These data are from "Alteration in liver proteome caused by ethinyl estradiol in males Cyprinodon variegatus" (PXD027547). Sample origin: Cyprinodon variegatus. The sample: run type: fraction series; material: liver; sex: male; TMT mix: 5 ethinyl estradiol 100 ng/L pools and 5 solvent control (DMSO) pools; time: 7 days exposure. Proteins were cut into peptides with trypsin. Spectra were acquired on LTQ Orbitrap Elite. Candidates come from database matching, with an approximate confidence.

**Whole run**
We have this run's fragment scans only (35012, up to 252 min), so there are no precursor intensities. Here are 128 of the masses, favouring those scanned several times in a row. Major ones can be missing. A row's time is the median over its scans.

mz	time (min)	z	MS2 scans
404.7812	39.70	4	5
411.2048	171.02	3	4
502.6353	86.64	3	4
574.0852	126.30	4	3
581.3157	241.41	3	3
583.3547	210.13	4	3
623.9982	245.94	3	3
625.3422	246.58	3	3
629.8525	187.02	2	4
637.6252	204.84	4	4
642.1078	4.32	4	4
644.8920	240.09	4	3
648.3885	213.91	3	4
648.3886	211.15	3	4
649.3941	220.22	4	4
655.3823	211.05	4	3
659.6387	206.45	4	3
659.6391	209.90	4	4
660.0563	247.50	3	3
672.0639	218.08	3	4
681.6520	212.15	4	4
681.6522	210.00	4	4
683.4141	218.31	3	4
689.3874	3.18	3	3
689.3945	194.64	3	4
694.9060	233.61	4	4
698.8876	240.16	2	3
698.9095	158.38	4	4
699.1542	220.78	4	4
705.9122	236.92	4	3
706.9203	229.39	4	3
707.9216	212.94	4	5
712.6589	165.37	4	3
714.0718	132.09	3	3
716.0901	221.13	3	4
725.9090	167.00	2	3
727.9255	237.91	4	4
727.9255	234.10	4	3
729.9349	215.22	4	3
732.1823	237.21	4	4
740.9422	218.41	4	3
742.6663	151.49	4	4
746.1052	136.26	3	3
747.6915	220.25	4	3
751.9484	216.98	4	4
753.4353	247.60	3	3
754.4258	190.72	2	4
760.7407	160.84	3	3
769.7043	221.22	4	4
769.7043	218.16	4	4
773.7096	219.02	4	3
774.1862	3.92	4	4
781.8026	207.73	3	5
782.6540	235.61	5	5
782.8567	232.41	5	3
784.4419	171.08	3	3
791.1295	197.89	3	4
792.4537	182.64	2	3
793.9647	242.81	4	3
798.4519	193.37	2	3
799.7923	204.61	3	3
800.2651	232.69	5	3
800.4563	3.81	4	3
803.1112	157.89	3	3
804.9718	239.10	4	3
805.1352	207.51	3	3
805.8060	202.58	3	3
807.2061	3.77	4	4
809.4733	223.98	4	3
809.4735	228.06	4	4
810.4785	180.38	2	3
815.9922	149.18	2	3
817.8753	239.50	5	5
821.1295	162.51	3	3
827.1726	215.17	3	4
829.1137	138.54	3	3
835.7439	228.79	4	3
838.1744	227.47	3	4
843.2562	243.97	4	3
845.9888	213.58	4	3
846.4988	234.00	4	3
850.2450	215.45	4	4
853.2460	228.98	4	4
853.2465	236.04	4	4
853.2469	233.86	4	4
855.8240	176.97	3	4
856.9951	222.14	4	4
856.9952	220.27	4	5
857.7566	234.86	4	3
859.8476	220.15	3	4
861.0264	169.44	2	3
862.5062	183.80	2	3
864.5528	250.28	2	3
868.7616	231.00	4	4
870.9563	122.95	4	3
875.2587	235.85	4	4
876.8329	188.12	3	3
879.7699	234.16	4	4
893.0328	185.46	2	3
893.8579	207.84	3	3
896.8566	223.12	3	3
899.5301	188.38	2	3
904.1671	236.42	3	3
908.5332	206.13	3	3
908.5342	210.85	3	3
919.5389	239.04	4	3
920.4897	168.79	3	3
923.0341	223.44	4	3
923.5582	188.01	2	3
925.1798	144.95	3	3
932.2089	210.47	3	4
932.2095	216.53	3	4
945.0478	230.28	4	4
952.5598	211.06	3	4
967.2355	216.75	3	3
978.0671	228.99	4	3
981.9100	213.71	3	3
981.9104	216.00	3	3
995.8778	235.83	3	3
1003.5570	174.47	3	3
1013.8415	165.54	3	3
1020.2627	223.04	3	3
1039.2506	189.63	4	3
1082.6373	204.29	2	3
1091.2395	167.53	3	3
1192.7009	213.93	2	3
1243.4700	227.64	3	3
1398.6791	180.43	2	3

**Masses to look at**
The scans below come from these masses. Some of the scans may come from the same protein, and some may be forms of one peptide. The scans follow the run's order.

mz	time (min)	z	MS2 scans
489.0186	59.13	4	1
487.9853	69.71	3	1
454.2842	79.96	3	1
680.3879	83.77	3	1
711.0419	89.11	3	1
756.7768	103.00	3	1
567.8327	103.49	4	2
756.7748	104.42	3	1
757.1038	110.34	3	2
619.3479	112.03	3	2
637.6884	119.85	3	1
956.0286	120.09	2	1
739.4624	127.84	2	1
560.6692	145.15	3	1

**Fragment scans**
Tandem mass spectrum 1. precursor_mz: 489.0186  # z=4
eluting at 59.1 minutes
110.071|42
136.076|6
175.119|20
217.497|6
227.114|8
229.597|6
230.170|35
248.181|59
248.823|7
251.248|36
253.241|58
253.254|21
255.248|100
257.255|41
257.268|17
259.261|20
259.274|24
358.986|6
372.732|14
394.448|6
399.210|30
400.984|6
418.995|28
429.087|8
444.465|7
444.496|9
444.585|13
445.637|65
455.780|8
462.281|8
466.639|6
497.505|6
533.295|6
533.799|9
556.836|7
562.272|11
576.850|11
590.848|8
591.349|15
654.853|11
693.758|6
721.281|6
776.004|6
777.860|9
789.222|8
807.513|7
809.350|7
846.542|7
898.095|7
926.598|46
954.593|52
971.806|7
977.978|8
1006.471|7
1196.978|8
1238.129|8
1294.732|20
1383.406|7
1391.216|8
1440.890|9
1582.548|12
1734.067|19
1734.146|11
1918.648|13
Candidate: [+229.1629]-VATSRPLPENPYHSR, probability 99%
Identified fragments:
954.593,b7
926.598,a7
110.071,imm(H)
230.170,cleaved tag
399.210,y3
1294.732,b10
175.119,y1
372.732,b5 2+
562.272,y4
590.848,b9 2+
136.076,imm(Y)

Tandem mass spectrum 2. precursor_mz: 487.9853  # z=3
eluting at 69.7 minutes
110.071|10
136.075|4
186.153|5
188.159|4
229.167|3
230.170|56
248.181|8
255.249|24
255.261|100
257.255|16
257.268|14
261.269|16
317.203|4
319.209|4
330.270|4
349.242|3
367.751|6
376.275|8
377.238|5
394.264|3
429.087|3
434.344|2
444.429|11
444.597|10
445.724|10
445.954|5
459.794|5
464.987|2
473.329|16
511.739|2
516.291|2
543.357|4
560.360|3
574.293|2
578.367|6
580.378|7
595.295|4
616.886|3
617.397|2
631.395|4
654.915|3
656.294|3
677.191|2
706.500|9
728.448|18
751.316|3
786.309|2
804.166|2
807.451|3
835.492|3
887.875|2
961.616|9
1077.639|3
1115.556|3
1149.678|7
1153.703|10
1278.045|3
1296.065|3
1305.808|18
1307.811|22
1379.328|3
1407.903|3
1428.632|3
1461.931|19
Candidate: [+229.1629]-FK[+229.1629]PSAPK[+229.1629], probability 90%
Identified fragments:
230.170,cleaved tag
1461.931,prec
728.448,y5
473.329,y2
706.500,a2
376.275,y1
367.751,b2 2+
459.794,b4 2+
377.238,b1
543.357,y6 2+
631.395,y4
349.242,a1

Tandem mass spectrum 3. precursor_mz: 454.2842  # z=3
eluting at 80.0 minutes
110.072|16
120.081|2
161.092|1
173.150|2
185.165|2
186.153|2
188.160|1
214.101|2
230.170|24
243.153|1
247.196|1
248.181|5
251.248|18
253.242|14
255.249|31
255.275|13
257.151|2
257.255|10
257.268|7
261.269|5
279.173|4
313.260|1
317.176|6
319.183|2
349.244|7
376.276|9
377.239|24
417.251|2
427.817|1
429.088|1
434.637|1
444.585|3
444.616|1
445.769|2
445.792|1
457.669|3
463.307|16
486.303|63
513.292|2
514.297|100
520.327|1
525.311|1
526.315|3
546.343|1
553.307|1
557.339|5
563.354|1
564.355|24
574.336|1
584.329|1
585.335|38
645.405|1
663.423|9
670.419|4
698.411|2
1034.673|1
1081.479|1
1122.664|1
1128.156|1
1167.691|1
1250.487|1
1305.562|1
Candidate: [+229.1629]-FHALVTSK[+229.1629], probability 99%
Identified fragments:
514.297,b2
486.303,a2
585.335,b3
564.355,y3
230.170,cleaved tag
377.239,b1
110.072,imm(H)
463.307,y2
663.423,y4
376.276,y1
349.244,a1
557.339,a3
120.081,imm(F)
546.343,y3-H2O

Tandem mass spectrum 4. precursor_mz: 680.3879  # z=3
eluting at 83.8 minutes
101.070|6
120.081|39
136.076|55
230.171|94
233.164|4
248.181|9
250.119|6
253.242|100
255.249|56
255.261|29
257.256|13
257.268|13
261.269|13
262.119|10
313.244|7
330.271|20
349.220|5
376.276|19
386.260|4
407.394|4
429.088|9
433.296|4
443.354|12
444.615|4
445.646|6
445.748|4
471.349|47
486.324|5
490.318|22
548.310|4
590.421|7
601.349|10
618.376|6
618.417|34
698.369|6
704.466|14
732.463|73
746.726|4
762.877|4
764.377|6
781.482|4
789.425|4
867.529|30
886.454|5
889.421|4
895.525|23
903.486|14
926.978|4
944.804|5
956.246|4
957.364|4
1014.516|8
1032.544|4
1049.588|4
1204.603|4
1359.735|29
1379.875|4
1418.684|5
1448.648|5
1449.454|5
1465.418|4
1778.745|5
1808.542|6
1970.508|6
Candidate: K[+229.1629]LFNYIQGNNQNK[+229.1629], probability 98%
Identified fragments:
230.171,cleaved tag
732.463,b4
136.076,imm(Y)
471.349,b2
120.081,imm(F)
618.417,b3
867.529,a5
895.525,b5
490.318,y2
330.271,a1
376.276,y1
704.466,a4
903.486,y6
443.354,a2
262.119,internal FN
601.349,y3-NH3
1014.516,y7-NH3
590.421,a3
101.070,imm(Q)
618.376,y3
886.454,y6-NH3

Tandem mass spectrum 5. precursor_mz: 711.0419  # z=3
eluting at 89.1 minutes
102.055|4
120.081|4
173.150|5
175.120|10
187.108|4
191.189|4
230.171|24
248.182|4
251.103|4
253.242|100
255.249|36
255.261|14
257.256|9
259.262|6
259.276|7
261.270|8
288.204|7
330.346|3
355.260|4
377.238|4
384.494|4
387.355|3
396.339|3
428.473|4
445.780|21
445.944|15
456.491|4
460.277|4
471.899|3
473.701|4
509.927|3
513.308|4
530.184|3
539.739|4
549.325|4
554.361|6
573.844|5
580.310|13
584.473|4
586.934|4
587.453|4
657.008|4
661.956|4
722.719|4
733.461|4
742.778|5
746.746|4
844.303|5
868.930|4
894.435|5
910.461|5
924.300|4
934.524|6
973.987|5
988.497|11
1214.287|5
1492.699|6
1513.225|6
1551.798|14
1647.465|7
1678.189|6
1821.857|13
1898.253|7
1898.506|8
Candidate: [+229.1629]-FTAEESK[+229.1629]GQDYEIR, probability 90%
Identified fragments:
230.171,cleaved tag
1551.798,b10
580.310,y4
175.120,y1
288.204,y2
894.435,b6
460.277,b2-H2O
102.055,imm(E)
868.930,y13-H2O 2+
549.325,b3
120.081,imm(F)
377.238,b1

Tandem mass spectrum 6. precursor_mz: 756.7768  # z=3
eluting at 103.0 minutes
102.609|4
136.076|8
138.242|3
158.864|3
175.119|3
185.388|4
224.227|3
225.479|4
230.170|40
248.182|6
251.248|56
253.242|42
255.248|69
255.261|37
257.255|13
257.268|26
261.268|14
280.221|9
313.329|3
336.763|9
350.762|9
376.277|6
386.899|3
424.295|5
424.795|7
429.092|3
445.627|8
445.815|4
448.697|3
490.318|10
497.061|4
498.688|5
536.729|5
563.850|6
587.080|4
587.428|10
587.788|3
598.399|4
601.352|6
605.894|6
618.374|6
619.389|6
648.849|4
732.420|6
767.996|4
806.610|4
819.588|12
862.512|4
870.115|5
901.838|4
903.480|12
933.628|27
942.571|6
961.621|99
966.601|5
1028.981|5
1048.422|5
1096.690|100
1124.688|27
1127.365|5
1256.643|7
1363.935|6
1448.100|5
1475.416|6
Compared with scan 4, this peptide measures about 229.17 Da heavier. Shared peaks include scan 4's y1, y2, y3 and y6. Moved by the same mass: that scan's b4 to 961.621, b5 to 1124.688.
Candidate: [+229.1629]-K[+229.1629]LFNYIQGNNQNK[+229.1629], probability 99%
Identified fragments:
1096.690,a5
961.621,b4
230.170,cleaved tag
933.628,a4
1124.688,b5
903.480,y6
819.588,a3
587.428,b1
490.318,y2
350.762,b2 2+
136.076,imm(Y)
376.277,y1
601.352,y3-NH3
732.420,y4
618.374,y3
619.389,b6 2+
424.295,b3 2+

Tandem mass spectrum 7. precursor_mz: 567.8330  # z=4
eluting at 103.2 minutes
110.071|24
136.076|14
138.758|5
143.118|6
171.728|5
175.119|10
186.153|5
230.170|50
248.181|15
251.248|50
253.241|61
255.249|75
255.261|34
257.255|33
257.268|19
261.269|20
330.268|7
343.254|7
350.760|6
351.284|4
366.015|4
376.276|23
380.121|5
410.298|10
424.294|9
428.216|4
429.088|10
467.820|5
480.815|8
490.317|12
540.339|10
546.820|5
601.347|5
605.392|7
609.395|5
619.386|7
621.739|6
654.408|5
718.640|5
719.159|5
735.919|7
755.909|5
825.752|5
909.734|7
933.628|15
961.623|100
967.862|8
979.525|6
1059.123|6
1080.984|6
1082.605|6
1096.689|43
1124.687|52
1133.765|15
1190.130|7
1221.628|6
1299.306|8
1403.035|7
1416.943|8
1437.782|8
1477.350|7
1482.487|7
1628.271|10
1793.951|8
The same neutral mass as scan 6, in a different charge state and at about the same time. The peaks in common include scan 6's b2 2+, b3 2+, b4, b5, b6 2+, y1 and y2.
Candidate: [+229.1629]-K[+229.1629]LFNYIQGNNQNK[+229.1629], probability 98%
Identified fragments:
961.623,b4
1124.687,b5
230.170,cleaved tag
1096.689,a5
376.276,y1
933.628,a4
136.076,imm(Y)
490.317,y2
424.294,b3 2+
619.386,b6 2+
350.760,b2 2+
601.347,y3-NH3

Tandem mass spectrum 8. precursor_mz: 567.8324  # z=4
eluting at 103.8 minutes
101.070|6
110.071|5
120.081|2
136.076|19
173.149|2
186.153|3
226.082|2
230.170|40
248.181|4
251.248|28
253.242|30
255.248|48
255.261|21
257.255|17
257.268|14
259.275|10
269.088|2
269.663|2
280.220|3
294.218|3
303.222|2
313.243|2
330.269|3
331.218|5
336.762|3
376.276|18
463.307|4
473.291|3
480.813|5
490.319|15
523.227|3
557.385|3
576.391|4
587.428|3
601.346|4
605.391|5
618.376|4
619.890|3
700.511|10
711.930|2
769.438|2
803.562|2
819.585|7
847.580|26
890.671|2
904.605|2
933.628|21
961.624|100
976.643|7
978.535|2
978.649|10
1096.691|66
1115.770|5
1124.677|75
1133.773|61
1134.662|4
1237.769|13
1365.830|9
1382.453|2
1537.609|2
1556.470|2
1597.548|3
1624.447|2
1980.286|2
The same precursor as scan 7. Recurring here: that scan's b4, b5, y1 and y2.
Candidate: [+229.1629]-K[+229.1629]LFNYIQGNNQNK[+229.1629], probability 99%
Identified fragments:
961.624,b4
1124.677,b5
1096.691,a5
230.170,cleaved tag
847.580,b3
933.628,a4
136.076,imm(Y)
376.276,y1
490.319,y2
1237.769,b6
700.511,b2
1365.830,b7
819.585,a3
101.070,imm(Q)
1134.662,prec 2+
601.346,y3-NH3
618.376,y3
473.291,y2-NH3
294.218,b1 2+
587.428,b1
120.081,imm(F)
711.930,b8 2+

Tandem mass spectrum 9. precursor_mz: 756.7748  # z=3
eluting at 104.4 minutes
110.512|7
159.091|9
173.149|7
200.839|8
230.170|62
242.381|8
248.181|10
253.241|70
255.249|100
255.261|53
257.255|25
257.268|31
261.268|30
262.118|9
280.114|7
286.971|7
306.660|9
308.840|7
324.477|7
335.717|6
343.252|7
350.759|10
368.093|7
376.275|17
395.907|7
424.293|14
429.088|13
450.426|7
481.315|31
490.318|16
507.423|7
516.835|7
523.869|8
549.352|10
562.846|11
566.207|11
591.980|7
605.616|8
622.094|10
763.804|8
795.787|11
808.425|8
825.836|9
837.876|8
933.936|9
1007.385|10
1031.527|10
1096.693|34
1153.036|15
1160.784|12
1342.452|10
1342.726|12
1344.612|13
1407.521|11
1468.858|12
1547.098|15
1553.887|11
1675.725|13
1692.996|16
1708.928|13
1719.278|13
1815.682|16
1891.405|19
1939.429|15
The same neutral mass as scan 7, at another charge. Shared peaks include that scan's b2 2+, b3 2+, y1 and y2.
Candidate: [+229.1629]-K[+229.1629]LFNYIQGNNQNK[+229.1629], probability 90%
Identified fragments:
230.170,cleaved tag
481.315,b4 2+
376.275,y1
490.318,y2
424.293,b3 2+
562.846,b5 2+
350.759,b2 2+

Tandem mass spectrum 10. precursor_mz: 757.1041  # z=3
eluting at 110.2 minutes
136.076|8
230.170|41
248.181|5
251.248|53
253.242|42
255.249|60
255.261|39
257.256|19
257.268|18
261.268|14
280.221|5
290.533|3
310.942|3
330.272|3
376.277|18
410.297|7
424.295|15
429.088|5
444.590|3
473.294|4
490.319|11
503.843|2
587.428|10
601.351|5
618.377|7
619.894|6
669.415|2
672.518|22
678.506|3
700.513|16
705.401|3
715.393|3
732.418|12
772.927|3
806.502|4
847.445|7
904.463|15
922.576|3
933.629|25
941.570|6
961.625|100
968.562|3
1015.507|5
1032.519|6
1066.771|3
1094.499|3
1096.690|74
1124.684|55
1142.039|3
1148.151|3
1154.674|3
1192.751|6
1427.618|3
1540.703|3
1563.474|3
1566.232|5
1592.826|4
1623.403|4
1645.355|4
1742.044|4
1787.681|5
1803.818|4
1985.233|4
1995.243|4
Compared with scan 6, the neutral mass is about 0.98 Da heavier. Shared peaks include that scan's b1, b3 2+, b4, b5, y1, y2, y3 and y4. Moved by the same mass: scan 6's y6 to 904.463.
Candidate: [+229.1629]-K[+229.1629]LFNYIQGN[+0.9840]NQNK[+229.1629], probability 98%
Identified fragments:
961.625,b4
1096.690,a5
1124.684,b5
230.170,cleaved tag
933.629,a4
672.518,a2
376.277,y1
700.513,b2
904.463,y6
424.295,b3 2+
732.418,y4
490.319,y2
587.428,b1
136.076,imm(Y)
847.445,y5
618.377,y3
1032.519,y7
601.351,y3-NH3
1015.507,y7-NH3
473.294,y2-NH3
715.393,y4-NH3

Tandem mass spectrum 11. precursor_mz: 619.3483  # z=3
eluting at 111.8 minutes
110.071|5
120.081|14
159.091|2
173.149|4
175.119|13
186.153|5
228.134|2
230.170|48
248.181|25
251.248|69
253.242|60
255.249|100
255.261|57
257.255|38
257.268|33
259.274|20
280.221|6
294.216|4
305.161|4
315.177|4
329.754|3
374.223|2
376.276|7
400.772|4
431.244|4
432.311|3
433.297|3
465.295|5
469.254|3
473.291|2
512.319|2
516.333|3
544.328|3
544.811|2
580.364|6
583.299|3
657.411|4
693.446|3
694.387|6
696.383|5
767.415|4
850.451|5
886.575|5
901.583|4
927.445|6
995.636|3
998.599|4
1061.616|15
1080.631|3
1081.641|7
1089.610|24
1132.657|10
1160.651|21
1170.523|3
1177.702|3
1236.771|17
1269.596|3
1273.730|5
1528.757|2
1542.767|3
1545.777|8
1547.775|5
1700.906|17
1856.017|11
Candidate: [+229.1629]-K[+229.1629]VNEC[+57.0215]ALNFFR, probability 99%
Identified fragments:
230.170,cleaved tag
1089.610,b5
1160.651,b6
1061.616,a5
120.081,imm(F)
175.119,y1
1856.017,prec
1132.657,a6
927.445,y7
694.387,b8 2+
696.383,y5
465.295,b4 2+
1273.730,b7
294.216,b1 2+
400.772,b3 2+
305.161,y2-NH3
767.415,y6
469.254,y3
1170.523,y9
1269.596,y10
583.299,y4

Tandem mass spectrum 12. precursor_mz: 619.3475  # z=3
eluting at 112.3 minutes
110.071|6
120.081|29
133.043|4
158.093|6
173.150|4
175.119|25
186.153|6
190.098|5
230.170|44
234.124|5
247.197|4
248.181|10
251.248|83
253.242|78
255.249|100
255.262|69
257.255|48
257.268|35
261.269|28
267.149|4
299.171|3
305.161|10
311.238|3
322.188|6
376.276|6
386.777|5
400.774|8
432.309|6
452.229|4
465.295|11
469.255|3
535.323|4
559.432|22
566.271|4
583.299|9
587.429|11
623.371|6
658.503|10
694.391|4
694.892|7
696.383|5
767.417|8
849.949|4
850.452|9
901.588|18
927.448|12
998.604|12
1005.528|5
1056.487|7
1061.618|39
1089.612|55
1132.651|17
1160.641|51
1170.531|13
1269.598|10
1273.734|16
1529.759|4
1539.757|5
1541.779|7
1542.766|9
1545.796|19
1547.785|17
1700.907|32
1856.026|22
The same precursor as scan 11 and at about the same time. The peaks in common include scan 11's y1, y3, y4, y5, y6, y7, y9 and y10.
Candidate: [+229.1629]-K[+229.1629]VNEC[+57.0215]ALNFFR, probability 99%
Identified fragments:
1089.612,b5
1160.641,b6
230.170,cleaved tag
1061.618,a5
120.081,imm(F)
175.119,y1
559.432,a1
1856.026,prec
1132.651,a6
1273.734,b7
1170.531,y9
927.448,y7
465.295,b4 2+
587.429,b1
658.503,a2
1269.598,y10
305.161,y2-NH3
583.299,y4
767.417,y6
400.774,b3 2+
1056.487,y8
322.188,y2
158.093,y1-NH3
696.383,y5
452.229,y3-NH3
566.271,y4-NH3
133.043,imm(C(cam))
694.391,b8 2+
299.171,internal ALN
469.255,y3

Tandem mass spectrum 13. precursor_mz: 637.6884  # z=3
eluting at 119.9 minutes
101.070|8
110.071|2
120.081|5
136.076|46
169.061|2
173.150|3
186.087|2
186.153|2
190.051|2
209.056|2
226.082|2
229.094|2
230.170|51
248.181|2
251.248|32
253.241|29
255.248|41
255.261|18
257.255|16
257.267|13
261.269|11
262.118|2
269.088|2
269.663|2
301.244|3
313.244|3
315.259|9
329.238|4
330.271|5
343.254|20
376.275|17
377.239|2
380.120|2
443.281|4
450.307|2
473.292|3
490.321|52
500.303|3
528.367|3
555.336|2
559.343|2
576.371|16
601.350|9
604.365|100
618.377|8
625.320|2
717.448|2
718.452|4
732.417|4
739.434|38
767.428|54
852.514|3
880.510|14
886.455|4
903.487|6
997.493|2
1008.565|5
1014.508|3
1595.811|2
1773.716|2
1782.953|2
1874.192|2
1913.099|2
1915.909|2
Relative to scan 4, this peptide measures about 128.10 Da lighter. The peaks in common include scan 4's y1, y3 and y6. Moved by the same mass: that scan's b2 to 343.254 (b1 here), b3 to 490.321 (b2 here), b4 to 604.365 (b3 here), b5 to 767.428 (b4 here).
Candidate: [+229.1629]-LFNYIQGNNQNK[+229.1629], probability 99%
Identified fragments:
604.365,b3
767.428,b4
490.321,b2
230.170,cleaved tag
136.076,imm(Y)
739.434,a4
343.254,b1
376.275,y1
576.371,a3
880.510,b5
315.259,a1
601.350,y3-NH3
101.070,imm(Q)
618.377,y3
903.487,y6
120.081,imm(F)
1008.565,b6
886.455,y6-NH3
732.417,y4
473.292,y2-NH3
852.514,a5
1014.508,y7-NH3
186.087,internal QG
262.118,internal FN
229.094,internal NN

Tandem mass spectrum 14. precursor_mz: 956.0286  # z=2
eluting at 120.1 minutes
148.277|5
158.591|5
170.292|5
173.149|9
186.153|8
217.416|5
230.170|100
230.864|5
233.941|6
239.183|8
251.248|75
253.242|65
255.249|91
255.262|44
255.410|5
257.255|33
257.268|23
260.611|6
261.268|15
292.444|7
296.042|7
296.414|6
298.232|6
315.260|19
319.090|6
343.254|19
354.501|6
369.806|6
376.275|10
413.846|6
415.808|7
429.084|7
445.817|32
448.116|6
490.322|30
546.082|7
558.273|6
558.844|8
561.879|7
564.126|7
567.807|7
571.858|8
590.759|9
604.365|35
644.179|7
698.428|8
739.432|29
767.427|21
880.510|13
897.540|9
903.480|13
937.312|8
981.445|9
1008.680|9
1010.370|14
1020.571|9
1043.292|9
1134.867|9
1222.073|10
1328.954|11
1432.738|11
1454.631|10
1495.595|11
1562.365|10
Same neutral mass as scan 13, at another charge and at about the same time. Shared peaks include that scan's b1, b2, b3, b4, b5, y1 and y6.
Candidate: [+229.1629]-LFNYIQGNNQNK[+229.1629], probability 99%
Identified fragments:
230.170,cleaved tag
604.365,b3
490.322,b2
739.432,a4
767.427,b4
315.260,a1
343.254,b1
880.510,b5
903.480,y6
376.275,y1

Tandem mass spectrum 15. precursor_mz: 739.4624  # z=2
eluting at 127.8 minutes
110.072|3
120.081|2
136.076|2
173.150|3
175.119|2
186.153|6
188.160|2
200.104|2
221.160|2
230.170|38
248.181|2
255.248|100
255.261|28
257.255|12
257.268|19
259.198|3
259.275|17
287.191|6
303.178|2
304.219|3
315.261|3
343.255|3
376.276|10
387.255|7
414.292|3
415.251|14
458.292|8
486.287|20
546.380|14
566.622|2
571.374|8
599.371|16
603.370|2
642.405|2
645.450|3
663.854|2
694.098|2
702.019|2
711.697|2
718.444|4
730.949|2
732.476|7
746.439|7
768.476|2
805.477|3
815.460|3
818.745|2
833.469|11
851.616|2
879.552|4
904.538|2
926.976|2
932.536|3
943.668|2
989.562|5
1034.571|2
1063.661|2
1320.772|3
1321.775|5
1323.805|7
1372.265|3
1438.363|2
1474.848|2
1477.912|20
Candidate: [+229.1629]-GQALFSVGLK[+229.1629], probability 99%
Identified fragments:
230.170,cleaved tag
1477.912,prec
486.287,b3
599.371,b4
415.251,b2
546.380,y3
833.469,b6
376.276,y1
458.292,a3
571.374,a4
732.476,y5
387.255,a2
746.439,b5
287.191,b1
989.562,b8
879.552,y6
718.444,a5
805.477,a6
645.450,y4
815.460,b6-H2O
932.536,b7
259.198,a1
1063.661,y8
904.538,a7
730.949,prec-NH3 2+
120.081,imm(F)

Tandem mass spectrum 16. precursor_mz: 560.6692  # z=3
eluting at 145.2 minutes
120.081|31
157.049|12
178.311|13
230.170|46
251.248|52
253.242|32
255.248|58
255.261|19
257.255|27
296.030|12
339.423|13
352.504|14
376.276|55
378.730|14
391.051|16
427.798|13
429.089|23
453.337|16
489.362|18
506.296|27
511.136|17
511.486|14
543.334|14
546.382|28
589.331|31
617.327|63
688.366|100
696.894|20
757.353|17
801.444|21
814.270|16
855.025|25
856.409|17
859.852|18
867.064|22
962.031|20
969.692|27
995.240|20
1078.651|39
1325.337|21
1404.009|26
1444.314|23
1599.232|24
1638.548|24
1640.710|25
Compared with scan 15, this peptide measures about 202.08 Da heavier. Recurring here: scan 15's y1 and y3. Moved by the same mass: scan 15's b2 to 617.327 (b4 here), b3 to 688.366 (b5 here), b4 to 801.444 (b6 here).
Candidate: [+229.1629]-AMGQALFSVGLK[+229.1629], probability 90%
Identified fragments:
688.366,b5
617.327,b4
376.276,y1
230.170,cleaved tag
589.331,a4
120.081,imm(F)
546.382,y3
801.444,b6
489.362,y2

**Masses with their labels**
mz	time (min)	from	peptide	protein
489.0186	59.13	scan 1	[+229.1629]-VATSRPLPENPYHSR	NADH dehydrogenase [ubiquinone] 1 alpha subcomplex subunit 8 (A0A3Q2CWZ3)
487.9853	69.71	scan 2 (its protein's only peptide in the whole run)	[+229.1629]-FK[+229.1629]PSAPK[+229.1629]	Troponin T3, fast skeletal type (A0A3Q2CJ00) (rests on one peptide)
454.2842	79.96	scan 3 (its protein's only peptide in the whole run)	[+229.1629]-FHALVTSK[+229.1629]	Target of myb1 like 2 membrane trafficking protein (A0A3Q2DHW0) (rests on one peptide)
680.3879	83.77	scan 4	K[+229.1629]LFNYIQGNNQNK[+229.1629]	Heme binding protein 2 (A0A3Q2G4X8)
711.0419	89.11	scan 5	[+229.1629]-FTAEESK[+229.1629]GQDYEIR	Heme binding protein 2 (A0A3Q2G4X8)
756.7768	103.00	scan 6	[+229.1629]-K[+229.1629]LFNYIQGNNQNK[+229.1629]	Heme binding protein 2 (A0A3Q2G4X8)
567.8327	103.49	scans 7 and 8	[+229.1629]-K[+229.1629]LFNYIQGNNQNK[+229.1629]	Heme binding protein 2 (A0A3Q2G4X8)
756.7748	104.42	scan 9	[+229.1629]-K[+229.1629]LFNYIQGNNQNK[+229.1629]	Heme binding protein 2 (A0A3Q2G4X8)
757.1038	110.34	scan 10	[+229.1629]-K[+229.1629]LFNYIQGN[+0.9840]NQNK[+229.1629]	Heme binding protein 2 (A0A3Q2G4X8)
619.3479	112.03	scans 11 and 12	[+229.1629]-K[+229.1629]VNEC[+57.0215]ALNFFR	NADH dehydrogenase [ubiquinone] 1 alpha subcomplex subunit 8 (A0A3Q2CWZ3)
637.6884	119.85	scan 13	[+229.1629]-LFNYIQGNNQNK[+229.1629]	Heme binding protein 2 (A0A3Q2G4X8)
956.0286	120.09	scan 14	[+229.1629]-LFNYIQGNNQNK[+229.1629]	Heme binding protein 2 (A0A3Q2G4X8)
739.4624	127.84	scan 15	[+229.1629]-GQALFSVGLK[+229.1629]	Heme binding protein 2 (A0A3Q2G4X8)
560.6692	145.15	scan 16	[+229.1629]-AMGQALFSVGLK[+229.1629]	Heme binding protein 2 (A0A3Q2G4X8)

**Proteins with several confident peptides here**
- Scans 1, 11 and 12: 2 peptides of NADH dehydrogenase [ubiquinone] 1 alpha subcomplex subunit 8 (A0A3Q2CWZ3). These scans cover residues 62-72 and 131-145 of its 172 residues.
- Scans 4, 5, 6, 7, 8, 9, 10, 13, 14, 15 and 16: 5 peptides of Heme binding protein 2 (A0A3Q2G4X8). These scans cover residues 4-15, 19-32 and 59-71 of its 191 residues.